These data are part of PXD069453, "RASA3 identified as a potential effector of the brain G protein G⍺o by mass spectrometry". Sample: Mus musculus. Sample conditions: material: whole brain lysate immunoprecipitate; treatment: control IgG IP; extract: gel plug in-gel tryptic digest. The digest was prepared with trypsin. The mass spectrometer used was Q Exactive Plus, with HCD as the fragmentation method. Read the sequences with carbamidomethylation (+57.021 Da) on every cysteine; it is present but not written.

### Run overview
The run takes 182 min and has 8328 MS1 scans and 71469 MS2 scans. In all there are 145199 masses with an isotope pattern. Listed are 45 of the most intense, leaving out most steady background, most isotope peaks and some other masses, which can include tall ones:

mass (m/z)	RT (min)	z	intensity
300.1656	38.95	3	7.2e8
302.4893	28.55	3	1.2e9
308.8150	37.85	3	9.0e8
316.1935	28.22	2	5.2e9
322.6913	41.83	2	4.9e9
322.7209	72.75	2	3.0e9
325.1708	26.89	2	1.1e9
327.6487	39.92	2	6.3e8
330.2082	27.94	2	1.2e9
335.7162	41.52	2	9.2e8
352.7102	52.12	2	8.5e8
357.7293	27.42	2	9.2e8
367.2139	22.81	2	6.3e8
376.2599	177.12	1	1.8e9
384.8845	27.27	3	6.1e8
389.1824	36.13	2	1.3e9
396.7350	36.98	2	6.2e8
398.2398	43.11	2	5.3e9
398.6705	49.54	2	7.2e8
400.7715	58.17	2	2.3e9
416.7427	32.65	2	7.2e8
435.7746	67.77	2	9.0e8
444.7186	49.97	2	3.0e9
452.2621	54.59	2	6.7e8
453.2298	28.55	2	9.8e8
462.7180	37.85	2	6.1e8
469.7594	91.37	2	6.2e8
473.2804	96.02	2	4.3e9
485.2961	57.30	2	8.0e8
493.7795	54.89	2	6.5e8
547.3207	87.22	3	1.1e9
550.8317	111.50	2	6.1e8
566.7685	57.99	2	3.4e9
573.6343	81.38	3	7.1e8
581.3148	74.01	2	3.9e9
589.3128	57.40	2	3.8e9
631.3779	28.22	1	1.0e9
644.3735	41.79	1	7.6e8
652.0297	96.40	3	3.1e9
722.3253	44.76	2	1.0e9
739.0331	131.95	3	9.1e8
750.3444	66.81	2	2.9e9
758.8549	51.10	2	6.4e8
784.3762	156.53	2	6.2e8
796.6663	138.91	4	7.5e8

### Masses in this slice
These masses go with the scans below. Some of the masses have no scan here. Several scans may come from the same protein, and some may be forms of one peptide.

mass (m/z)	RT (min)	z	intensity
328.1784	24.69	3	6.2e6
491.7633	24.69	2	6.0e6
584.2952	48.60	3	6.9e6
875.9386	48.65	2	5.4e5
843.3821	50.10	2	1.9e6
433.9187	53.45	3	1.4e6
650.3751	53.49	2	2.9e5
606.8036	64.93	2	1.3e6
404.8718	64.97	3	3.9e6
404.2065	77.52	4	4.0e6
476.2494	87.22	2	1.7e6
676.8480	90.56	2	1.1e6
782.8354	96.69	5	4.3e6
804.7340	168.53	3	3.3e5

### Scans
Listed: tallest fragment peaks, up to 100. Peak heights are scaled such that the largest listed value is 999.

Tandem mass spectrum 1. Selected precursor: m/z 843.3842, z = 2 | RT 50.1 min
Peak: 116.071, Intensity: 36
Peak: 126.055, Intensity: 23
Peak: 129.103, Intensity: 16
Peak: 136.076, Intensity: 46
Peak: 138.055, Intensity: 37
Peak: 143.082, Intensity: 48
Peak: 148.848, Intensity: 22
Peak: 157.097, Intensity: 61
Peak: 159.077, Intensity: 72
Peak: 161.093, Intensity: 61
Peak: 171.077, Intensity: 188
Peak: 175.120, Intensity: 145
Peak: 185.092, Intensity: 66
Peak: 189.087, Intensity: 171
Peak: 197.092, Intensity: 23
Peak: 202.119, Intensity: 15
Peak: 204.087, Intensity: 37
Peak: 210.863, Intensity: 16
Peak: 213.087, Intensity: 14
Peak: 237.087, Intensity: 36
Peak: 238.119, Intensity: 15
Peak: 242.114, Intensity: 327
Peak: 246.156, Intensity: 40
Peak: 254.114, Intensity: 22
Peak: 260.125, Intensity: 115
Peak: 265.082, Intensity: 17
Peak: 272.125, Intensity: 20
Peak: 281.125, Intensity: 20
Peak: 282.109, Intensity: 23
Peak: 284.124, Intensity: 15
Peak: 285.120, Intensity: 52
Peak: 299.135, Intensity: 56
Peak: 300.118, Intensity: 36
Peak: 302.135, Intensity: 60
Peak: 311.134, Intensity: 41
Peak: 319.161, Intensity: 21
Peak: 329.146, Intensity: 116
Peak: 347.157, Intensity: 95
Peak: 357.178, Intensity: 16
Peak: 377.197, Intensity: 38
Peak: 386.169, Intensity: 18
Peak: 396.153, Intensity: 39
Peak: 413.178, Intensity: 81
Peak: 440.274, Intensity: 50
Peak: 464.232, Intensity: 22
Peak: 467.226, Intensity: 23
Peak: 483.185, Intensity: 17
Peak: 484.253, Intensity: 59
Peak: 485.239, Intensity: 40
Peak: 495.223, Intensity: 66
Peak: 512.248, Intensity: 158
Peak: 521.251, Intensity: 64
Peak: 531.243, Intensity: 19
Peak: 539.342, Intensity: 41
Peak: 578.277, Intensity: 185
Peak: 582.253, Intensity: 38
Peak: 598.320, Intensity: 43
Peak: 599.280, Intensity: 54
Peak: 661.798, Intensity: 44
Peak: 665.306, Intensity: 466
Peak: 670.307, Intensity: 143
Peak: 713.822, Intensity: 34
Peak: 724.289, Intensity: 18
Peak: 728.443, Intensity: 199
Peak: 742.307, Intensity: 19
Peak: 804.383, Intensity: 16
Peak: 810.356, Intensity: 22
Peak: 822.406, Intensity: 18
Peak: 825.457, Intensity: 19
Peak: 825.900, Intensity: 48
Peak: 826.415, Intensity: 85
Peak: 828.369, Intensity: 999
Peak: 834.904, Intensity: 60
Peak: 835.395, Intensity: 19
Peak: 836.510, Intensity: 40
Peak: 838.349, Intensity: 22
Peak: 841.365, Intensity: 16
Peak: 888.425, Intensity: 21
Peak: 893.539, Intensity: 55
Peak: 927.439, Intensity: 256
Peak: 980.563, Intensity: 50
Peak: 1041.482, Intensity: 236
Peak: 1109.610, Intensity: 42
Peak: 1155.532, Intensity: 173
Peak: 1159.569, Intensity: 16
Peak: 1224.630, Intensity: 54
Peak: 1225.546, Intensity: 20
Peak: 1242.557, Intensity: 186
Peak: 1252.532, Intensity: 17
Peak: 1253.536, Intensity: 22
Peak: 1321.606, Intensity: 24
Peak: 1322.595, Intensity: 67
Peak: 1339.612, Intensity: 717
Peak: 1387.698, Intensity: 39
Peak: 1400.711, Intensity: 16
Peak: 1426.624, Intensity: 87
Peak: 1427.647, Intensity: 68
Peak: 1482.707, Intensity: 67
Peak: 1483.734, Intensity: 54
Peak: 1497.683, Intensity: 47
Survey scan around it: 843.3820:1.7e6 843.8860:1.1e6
Rank 1: STASPSNNVYSGGSMAR [99%]
Source protein: Serine/threonine-protein kinase MARK1 (Mark1, Q8VHJ5)
Fragment matches: {"y1": 175.12, "y2": 246.16, "y3": 377.20, "y4": 464.23, "y5": 521.25, "y6": 578.28, "y7": 665.31, "y8": 828.37, "y9": 927.44, "y10": 1041.48, "y11": 1155.53, "y12": 1242.56, "y13": 1339.61, "y13^2": 670.31, "y14^2": 713.82, "y15": 1497.68, "b2": 189.09, "b3": 260.13, "b4": 347.16, "b6": 531.24, "y8-H2O": 810.36, "y13-H2O": 1321.61, "y13-NH3": 1322.60, "y13-NH3^2": 661.80, "b2-H2O": 171.08, "b3-H2O": 242.11, "b4-H2O": 329.15, "b8-NH3": 742.31, "b9-NH3": 841.37, "a2": 161.09, "a4": 319.16, "SP-CO internal": 157.10, "AS internal": 159.08, "SP internal": 185.09, "SPS-H2O internal": 254.11, "SPS internal": 272.13, "PSN-H2O internal": 281.13, "PSN internal": 299.14, "TASP internal": 357.18, "SPSN internal": 386.17, "PSNN internal": 413.18, "PSNNV internal": 512.25, "Imm-Y": 136.08}

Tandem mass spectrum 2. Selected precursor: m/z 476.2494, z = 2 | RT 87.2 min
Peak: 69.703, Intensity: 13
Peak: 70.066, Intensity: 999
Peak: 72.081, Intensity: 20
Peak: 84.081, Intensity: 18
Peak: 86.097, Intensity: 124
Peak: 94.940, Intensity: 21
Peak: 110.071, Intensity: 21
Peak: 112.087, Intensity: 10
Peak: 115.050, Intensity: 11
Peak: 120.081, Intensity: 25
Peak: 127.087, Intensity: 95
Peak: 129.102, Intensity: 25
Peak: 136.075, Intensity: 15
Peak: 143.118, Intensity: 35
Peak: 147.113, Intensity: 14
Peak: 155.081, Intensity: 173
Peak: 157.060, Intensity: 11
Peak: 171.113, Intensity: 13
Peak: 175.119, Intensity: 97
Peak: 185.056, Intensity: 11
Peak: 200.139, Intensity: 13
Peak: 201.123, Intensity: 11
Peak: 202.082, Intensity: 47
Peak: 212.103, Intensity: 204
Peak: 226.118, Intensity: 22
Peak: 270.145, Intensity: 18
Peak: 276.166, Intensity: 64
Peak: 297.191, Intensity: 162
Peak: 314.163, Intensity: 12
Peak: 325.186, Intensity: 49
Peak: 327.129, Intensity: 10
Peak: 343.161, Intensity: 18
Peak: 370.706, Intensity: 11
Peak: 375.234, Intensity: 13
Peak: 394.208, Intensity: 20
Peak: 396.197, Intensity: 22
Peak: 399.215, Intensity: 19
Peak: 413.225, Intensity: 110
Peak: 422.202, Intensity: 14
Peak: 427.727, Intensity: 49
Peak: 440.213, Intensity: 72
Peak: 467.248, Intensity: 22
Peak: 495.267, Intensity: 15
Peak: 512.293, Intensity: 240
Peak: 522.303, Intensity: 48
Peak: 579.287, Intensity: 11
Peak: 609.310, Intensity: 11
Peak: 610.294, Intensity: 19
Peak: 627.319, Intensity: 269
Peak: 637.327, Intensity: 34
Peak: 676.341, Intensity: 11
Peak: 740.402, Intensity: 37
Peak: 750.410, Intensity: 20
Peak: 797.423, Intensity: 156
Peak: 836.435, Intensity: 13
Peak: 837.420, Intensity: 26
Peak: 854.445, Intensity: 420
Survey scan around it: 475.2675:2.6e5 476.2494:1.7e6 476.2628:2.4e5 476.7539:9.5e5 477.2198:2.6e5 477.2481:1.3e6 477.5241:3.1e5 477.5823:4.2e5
Rank 1: SNLDFSIR [90%]
Source protein: Tyrosine-protein phosphatase non-receptor type substrate 1 (Ptpns1, Q2M4I8)
Fragment matches: {"y1": 175.12, "y3": 375.23, "y4": 522.30, "y5": 637.33, "y6": 750.41, "b2": 202.08, "b2-NH3": 185.06, "precursor-H2O^2": 467.25, "Imm-L/I": 86.10, "Imm-R-NH3": 112.09, "Imm-F": 120.08}

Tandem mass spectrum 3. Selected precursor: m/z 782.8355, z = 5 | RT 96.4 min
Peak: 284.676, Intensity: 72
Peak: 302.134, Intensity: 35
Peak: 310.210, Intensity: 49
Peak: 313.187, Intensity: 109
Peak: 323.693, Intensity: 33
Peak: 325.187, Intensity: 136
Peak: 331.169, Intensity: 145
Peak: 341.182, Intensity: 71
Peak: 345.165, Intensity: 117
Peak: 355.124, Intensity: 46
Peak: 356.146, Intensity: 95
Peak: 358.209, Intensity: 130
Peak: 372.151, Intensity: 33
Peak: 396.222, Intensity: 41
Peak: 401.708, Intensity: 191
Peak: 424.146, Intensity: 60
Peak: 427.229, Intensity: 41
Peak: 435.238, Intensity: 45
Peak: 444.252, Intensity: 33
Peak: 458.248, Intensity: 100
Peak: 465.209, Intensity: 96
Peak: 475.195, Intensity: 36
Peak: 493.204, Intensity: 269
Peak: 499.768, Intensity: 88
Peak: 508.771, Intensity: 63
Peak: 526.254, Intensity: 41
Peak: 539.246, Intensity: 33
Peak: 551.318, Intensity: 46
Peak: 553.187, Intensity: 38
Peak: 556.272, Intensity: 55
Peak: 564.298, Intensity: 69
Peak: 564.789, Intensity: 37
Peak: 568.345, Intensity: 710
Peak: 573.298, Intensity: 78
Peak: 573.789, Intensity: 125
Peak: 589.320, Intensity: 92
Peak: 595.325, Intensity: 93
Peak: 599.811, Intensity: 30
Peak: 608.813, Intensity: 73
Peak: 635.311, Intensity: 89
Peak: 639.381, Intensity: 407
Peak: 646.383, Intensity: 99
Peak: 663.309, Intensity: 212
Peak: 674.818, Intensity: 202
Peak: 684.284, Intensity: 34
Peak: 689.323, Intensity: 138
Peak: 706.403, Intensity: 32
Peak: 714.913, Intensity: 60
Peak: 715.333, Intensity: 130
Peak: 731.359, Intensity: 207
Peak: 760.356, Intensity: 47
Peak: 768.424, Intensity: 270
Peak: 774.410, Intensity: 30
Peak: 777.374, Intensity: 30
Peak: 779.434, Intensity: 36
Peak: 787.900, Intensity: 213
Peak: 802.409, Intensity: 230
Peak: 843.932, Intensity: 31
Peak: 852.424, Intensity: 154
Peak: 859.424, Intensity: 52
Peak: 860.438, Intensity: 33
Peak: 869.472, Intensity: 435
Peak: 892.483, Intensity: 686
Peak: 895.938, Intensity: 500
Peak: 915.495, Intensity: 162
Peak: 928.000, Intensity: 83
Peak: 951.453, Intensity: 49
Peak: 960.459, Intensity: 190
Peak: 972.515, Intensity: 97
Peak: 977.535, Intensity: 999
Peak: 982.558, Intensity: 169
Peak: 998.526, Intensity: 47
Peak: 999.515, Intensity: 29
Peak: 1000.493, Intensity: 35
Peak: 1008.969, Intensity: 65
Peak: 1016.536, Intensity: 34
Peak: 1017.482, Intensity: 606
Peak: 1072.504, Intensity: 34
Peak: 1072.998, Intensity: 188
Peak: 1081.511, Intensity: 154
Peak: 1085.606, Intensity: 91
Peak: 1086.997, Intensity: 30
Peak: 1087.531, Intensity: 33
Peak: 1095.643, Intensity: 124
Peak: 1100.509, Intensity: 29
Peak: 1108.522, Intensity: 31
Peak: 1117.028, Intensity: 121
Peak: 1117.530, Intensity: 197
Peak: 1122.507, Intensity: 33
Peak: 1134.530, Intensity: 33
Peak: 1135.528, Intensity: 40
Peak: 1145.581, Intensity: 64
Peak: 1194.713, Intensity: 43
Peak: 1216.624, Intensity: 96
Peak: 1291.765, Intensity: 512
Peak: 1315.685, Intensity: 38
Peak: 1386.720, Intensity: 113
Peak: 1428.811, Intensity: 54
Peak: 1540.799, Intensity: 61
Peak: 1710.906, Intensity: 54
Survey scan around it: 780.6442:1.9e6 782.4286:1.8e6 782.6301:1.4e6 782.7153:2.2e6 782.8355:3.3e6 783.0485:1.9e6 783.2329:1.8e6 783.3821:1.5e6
Rank 1: unknown

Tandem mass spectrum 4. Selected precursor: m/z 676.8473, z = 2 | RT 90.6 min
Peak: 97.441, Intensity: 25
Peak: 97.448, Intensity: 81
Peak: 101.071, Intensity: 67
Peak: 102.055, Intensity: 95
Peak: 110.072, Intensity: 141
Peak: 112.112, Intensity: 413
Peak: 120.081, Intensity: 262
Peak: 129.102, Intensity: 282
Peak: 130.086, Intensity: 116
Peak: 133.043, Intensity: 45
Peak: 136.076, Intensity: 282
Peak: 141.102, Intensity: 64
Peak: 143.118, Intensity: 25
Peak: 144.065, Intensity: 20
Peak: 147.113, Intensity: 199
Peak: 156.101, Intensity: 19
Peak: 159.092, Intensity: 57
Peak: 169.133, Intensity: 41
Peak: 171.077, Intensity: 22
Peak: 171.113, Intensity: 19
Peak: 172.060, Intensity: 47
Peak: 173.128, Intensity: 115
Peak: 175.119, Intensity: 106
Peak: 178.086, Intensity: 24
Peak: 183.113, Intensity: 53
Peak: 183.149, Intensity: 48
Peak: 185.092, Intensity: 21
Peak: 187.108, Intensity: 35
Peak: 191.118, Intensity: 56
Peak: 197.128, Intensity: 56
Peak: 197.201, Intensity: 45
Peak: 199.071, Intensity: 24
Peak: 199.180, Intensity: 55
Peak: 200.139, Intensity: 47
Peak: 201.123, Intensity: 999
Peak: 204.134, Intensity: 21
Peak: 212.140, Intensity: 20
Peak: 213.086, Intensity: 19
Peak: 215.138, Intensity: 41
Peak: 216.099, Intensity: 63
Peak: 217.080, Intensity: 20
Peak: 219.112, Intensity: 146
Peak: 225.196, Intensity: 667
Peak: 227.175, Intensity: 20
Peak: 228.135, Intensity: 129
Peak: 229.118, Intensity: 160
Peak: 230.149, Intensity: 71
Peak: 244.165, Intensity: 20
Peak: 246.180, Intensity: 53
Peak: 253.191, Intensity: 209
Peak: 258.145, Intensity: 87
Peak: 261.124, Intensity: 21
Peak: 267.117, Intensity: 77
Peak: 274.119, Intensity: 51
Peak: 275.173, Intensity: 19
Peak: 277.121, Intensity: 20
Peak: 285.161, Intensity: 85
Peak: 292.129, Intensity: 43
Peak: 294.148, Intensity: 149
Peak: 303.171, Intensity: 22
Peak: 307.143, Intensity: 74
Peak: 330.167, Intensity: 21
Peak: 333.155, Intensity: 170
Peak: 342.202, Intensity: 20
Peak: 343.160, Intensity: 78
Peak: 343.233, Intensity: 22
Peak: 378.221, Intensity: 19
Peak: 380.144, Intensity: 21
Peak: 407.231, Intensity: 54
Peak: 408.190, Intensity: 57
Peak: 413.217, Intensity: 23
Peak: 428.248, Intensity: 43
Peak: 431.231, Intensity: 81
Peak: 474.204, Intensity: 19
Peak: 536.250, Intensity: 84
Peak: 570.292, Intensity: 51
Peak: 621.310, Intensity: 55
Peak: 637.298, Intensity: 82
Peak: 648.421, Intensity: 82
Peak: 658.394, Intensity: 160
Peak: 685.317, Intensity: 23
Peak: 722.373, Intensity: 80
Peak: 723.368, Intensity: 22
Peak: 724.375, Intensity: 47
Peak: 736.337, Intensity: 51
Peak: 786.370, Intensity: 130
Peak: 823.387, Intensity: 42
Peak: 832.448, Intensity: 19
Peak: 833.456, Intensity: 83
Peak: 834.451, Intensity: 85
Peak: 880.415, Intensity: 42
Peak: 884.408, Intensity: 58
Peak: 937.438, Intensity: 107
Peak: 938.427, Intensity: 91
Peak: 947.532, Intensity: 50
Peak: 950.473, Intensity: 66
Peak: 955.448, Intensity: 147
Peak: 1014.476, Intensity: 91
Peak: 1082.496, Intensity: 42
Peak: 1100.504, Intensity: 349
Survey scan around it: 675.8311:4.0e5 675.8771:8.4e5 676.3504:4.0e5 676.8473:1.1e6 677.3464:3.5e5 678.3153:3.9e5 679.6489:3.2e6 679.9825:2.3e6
Rank 1: not identified

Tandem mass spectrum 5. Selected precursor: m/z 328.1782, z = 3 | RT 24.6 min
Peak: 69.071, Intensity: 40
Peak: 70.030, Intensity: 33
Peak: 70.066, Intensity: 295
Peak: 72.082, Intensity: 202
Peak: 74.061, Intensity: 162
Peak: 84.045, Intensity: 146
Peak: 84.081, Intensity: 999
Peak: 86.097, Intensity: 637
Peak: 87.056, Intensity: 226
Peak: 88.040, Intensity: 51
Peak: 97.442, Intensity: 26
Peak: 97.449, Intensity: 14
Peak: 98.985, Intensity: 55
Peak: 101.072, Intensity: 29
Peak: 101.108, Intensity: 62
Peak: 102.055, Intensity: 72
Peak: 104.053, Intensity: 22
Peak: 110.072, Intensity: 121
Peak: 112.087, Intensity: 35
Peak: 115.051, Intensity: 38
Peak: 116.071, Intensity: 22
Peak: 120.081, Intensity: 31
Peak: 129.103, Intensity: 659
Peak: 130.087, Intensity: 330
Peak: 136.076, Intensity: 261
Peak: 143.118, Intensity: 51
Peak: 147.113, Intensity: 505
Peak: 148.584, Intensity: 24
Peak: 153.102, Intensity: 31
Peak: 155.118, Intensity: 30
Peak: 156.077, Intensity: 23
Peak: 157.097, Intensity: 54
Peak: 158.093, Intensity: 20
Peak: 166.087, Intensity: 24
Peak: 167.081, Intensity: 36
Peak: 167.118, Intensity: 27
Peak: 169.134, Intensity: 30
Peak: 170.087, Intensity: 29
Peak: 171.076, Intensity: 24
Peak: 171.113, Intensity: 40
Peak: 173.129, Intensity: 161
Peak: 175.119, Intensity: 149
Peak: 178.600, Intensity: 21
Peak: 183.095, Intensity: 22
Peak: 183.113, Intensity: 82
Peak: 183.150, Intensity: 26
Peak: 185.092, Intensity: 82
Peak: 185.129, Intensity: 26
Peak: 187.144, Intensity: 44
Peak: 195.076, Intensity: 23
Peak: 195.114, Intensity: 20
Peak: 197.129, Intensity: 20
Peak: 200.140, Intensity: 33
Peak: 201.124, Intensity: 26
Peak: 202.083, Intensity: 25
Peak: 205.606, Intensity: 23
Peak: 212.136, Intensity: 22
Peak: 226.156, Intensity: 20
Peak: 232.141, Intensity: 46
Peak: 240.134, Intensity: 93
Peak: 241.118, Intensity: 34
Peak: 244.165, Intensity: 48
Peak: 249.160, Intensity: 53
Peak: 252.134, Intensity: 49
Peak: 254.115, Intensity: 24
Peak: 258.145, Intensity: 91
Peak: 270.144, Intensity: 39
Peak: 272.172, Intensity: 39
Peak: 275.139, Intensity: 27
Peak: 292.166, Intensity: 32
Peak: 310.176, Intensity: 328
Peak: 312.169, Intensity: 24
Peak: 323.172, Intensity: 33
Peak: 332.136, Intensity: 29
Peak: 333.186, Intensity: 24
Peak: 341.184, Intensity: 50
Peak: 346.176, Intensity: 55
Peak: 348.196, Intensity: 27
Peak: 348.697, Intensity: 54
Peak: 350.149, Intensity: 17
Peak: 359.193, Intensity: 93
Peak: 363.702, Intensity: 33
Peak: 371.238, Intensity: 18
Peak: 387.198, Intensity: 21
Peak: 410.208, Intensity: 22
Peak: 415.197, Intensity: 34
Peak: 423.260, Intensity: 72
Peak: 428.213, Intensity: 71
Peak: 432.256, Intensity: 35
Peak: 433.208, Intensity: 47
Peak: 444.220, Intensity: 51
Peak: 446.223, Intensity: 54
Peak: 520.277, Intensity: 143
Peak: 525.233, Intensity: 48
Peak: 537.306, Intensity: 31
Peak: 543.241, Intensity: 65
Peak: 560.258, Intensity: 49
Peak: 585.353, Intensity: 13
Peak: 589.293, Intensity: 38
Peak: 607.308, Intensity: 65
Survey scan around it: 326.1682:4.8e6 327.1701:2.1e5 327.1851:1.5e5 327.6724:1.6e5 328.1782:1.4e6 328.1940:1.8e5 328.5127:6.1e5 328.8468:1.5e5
Rank 1: KETSNLYK [99%]
Source protein: Protein NipSnap homolog 1 (Nipsnap1, O55125)
Fragment matches: {"y1": 147.11, "y1^2": 74.06, "y2": 310.18, "y3": 423.26, "y3^2": 212.14, "y4": 537.31, "b2": 258.15, "b3": 359.19, "b4": 446.22, "b5": 560.26, "y1-H2O": 129.10, "y1-NH3": 130.09, "y2-H2O": 292.17, "y4-NH3": 520.28, "y5-NH3": 607.31, "b2-H2O": 240.13, "b2-NH3": 241.12, "b3-H2O": 341.18, "b4-H2O": 428.21, "b5-NH3": 543.24, "a1": 101.11, "Imm-E-H2O": 84.05, "Imm-K-NH3": 84.08, "Imm-L/I": 86.10, "Imm-N": 87.06, "Imm-E": 102.06, "Imm-Y": 136.08}

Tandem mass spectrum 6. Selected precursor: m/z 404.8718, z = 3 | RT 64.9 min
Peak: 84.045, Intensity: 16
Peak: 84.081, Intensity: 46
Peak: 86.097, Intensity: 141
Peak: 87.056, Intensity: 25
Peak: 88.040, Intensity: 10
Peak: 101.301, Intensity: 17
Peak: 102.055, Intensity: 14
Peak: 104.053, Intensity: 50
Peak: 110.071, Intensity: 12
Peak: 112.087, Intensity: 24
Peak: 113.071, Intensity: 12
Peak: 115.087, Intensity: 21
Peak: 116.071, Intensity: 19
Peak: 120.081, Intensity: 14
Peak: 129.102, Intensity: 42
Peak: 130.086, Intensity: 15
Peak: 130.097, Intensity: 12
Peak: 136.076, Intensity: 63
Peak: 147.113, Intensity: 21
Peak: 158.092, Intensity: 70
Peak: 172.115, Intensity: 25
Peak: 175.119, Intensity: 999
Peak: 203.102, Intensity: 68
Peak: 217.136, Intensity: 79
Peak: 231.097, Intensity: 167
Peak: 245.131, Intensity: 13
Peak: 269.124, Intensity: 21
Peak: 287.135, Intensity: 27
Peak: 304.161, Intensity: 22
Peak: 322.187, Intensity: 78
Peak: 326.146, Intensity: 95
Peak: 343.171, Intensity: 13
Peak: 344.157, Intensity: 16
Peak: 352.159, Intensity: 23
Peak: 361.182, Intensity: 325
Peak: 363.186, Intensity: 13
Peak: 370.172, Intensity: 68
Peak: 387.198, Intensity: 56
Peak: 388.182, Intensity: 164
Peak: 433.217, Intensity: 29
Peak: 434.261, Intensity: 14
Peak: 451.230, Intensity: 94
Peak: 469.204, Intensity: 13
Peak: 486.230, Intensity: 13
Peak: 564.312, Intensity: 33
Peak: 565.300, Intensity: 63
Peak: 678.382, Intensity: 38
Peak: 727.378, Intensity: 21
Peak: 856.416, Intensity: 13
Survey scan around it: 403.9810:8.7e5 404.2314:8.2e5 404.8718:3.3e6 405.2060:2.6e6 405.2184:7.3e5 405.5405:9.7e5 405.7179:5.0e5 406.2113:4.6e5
Rank 1: NNKEYLEFR [99%]
Source protein: Protein NipSnap homolog 1 (Nipsnap1, O55125)
Fragment matches: {"y1": 175.12, "y2": 322.19, "y3": 451.23, "y4": 564.31, "y5": 727.38, "y6": 856.42, "b4": 486.23, "y1-NH3": 158.09, "y3-H2O": 433.22, "b4-NH3": 469.20, "a1": 87.06, "Imm-E-H2O": 84.05, "Imm-K-NH3": 84.08, "Imm-L/I": 86.10, "Imm-E": 102.06, "Imm-R-NH3": 112.09, "Imm-F": 120.08, "Imm-Y": 136.08}

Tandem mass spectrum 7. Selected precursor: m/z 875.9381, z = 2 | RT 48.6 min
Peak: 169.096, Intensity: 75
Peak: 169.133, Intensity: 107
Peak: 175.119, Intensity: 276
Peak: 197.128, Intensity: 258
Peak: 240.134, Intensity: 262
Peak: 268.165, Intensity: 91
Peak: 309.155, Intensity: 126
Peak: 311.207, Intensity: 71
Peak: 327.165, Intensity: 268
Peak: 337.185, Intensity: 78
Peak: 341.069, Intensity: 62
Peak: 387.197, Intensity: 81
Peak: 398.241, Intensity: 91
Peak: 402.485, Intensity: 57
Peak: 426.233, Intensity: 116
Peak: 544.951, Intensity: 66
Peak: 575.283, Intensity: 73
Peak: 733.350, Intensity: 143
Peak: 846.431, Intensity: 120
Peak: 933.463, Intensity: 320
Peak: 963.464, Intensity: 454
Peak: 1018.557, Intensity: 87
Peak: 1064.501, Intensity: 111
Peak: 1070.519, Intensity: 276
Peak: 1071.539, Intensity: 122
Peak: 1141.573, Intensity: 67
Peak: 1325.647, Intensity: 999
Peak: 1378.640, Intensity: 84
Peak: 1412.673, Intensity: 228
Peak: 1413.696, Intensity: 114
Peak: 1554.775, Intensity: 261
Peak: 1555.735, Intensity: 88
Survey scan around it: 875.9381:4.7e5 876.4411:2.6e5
Rank 1: VPAASPSAHSISASTPDR [99%]
Source protein: Serine/threonine-protein kinase MARK1 (Mark1, Q8VHJ5)
Fragment matches: {"y1": 175.12, "y3": 387.20, "y5": 575.28, "y7": 733.35, "y8": 846.43, "y9": 933.46, "y10": 1070.52, "y11": 1141.57, "y13": 1325.65, "y14": 1412.67, "b2": 197.13, "b3": 268.17, "b5": 426.23, "a2": 169.13, "a5": 398.24, "PA internal": 169.10, "PAA internal": 240.13, "PAAS internal": 327.17}

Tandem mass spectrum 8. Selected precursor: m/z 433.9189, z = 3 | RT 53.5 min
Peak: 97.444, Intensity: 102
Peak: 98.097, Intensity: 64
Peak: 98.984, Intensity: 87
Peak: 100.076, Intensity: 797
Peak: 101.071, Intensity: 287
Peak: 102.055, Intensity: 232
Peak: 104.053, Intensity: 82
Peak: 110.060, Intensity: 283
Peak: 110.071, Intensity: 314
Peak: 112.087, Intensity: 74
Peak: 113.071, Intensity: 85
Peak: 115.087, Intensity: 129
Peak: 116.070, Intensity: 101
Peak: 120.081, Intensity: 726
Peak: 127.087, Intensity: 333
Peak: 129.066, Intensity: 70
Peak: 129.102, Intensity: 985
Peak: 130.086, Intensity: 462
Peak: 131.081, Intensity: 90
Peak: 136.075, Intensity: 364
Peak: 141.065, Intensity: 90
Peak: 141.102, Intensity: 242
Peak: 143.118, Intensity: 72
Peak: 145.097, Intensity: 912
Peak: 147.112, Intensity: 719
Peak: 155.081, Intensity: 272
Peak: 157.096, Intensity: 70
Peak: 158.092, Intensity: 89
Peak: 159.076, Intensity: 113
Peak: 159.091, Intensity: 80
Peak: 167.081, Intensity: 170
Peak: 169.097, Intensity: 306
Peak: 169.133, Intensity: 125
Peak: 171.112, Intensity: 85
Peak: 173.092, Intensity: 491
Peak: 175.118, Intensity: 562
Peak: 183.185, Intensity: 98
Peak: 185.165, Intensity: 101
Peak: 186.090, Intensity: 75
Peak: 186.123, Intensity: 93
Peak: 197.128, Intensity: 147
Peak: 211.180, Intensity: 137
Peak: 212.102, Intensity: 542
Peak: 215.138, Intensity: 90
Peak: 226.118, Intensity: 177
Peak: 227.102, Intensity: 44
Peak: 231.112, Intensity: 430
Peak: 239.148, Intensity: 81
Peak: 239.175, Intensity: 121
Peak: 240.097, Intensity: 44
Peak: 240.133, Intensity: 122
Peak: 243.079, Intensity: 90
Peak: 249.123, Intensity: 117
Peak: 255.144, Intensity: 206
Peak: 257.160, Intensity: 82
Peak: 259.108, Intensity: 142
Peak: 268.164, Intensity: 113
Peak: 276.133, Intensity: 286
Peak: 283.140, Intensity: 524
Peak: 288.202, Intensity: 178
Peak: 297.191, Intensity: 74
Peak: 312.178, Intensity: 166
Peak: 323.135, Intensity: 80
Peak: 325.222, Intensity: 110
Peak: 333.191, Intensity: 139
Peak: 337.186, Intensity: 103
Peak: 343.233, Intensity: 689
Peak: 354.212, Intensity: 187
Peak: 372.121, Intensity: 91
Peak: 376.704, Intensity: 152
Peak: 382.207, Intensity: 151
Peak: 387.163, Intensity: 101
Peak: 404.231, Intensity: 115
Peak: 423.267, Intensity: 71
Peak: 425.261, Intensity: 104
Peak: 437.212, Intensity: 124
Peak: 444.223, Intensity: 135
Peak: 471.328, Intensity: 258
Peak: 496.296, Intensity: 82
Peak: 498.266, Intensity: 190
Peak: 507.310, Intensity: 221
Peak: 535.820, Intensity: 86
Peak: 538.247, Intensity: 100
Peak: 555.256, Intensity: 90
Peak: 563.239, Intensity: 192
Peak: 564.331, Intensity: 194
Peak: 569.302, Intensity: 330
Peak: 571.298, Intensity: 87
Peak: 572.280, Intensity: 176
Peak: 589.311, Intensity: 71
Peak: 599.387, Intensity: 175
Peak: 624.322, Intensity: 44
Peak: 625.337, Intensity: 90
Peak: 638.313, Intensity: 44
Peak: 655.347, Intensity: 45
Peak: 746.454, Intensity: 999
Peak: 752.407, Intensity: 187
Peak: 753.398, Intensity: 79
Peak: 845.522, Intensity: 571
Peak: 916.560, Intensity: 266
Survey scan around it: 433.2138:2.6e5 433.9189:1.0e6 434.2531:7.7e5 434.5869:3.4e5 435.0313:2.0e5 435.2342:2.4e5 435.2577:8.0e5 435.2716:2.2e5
Rank 1: ATGGPAVFQKPVK [99%]
Source protein: Serine/threonine-protein kinase BRSK2 (Brsk2, Q69Z98)
Fragment matches: {"y1": 147.11, "y3": 343.23, "y4": 471.33, "y5": 599.39, "y6": 746.45, "y7": 845.52, "y7^2": 423.27, "y8": 916.56, "y9^2": 507.31, "y10^2": 535.82, "y11^2": 564.33, "b2": 173.09, "y1-H2O": 129.10, "y1-NH3": 130.09, "y3-H2O": 325.22, "b2-H2O": 155.08, "b3-H2O": 212.10, "b6-H2O": 437.21, "a2": 145.10, "GPA internal": 226.12, "PAV internal": 268.16, "GGPA internal": 283.14, "QKP internal": 354.21, "FQK internal": 404.23, "Imm-Q": 101.07, "Imm-F": 120.08}

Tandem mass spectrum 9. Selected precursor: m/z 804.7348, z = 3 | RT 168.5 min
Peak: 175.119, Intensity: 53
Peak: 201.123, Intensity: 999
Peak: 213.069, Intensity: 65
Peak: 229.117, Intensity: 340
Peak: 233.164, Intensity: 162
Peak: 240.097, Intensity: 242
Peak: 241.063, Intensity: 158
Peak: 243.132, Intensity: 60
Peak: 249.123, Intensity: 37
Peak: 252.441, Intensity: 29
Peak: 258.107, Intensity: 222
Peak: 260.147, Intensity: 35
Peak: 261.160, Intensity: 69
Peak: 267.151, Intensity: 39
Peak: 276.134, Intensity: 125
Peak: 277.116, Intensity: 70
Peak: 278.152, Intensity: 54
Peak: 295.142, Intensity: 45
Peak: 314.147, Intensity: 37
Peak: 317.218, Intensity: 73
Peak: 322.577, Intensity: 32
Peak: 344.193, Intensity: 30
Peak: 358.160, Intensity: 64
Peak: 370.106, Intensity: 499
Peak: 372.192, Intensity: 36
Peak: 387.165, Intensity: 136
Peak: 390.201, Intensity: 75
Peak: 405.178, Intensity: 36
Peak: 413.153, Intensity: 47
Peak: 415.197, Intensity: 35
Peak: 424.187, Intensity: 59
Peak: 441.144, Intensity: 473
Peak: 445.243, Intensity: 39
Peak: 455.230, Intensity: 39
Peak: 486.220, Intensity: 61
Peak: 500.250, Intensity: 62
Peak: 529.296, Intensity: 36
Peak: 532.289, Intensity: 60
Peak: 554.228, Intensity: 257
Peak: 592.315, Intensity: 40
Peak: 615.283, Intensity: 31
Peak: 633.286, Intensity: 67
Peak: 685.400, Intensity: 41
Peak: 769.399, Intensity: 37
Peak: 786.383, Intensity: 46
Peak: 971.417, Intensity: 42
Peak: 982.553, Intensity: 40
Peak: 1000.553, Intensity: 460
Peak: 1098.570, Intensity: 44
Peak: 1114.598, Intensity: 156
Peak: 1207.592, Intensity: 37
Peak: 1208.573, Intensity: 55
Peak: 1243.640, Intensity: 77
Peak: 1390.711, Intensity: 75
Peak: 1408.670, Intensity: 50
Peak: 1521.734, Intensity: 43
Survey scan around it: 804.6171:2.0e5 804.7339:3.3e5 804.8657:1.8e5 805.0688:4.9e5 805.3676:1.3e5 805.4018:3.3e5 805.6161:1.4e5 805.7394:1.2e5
Rank 1: DIEQFIEFFENPAFRPDGLK [99%]
Source protein: Elongator complex protein 3 (Elp3, Q9CZX0)
Fragment matches: {"y3": 317.22, "y5": 529.30, "y6": 685.40, "y9": 1000.55, "y10": 1114.60, "y11": 1243.64, "y12": 1390.71, "y13^2": 769.40, "b2": 229.12, "b3": 358.16, "b4": 486.22, "b5": 633.29, "y9-H2O": 982.55, "b5-H2O": 615.28, "a2": 201.12, "FI-CO internal": 233.16, "EQ-H2O internal": 240.10, "IE internal": 243.13, "EF-CO internal": 249.12, "EQ internal": 258.11, "FI internal": 261.16, "FF-CO internal": 267.15, "QF internal": 276.13, "EF internal": 277.12, "FF internal": 295.14, "FIE-H2O internal": 372.19, "EQF-H2O internal": 387.17, "FIE internal": 390.20, "EQF internal": 405.18, "EFF internal": 424.19}

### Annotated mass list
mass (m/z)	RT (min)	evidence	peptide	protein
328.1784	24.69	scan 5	KETSNLYK	Nipsnap1
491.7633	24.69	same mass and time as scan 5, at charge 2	KETSNLYK	Nipsnap1
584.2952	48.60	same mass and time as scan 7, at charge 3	VPAASPSAHSISASTPDR	Mark1
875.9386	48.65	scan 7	VPAASPSAHSISASTPDR	Mark1
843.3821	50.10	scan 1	STASPSNNVYSGGSMAR	Mark1
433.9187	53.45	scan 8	ATGGPAVFQKPVK	Brsk2
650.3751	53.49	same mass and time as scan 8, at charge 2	ATGGPAVFQKPVK	Brsk2
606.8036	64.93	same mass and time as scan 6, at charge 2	NNKEYLEFR	Nipsnap1
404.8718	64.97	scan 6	NNKEYLEFR	Nipsnap1
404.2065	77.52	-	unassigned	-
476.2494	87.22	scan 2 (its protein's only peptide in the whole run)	SNLDFSIR	Ptpns1 (rests on one peptide)
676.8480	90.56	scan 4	unassigned	-
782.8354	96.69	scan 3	unassigned	-
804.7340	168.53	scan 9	DIEQFIEFFENPAFRPDGLK	Elp3

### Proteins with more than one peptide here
- Scans 1 and 7: 2 peptides of Serine/threonine-protein kinase MARK1 (Mark1, Q8VHJ5). These scans cover residues 485-501 and 584-601 of its 795 residues.
- Scans 5 and 6: 2 peptides of Protein NipSnap homolog 1 (Nipsnap1, O55125). These scans cover residues 66-73 and 144-152 of its 284 residues.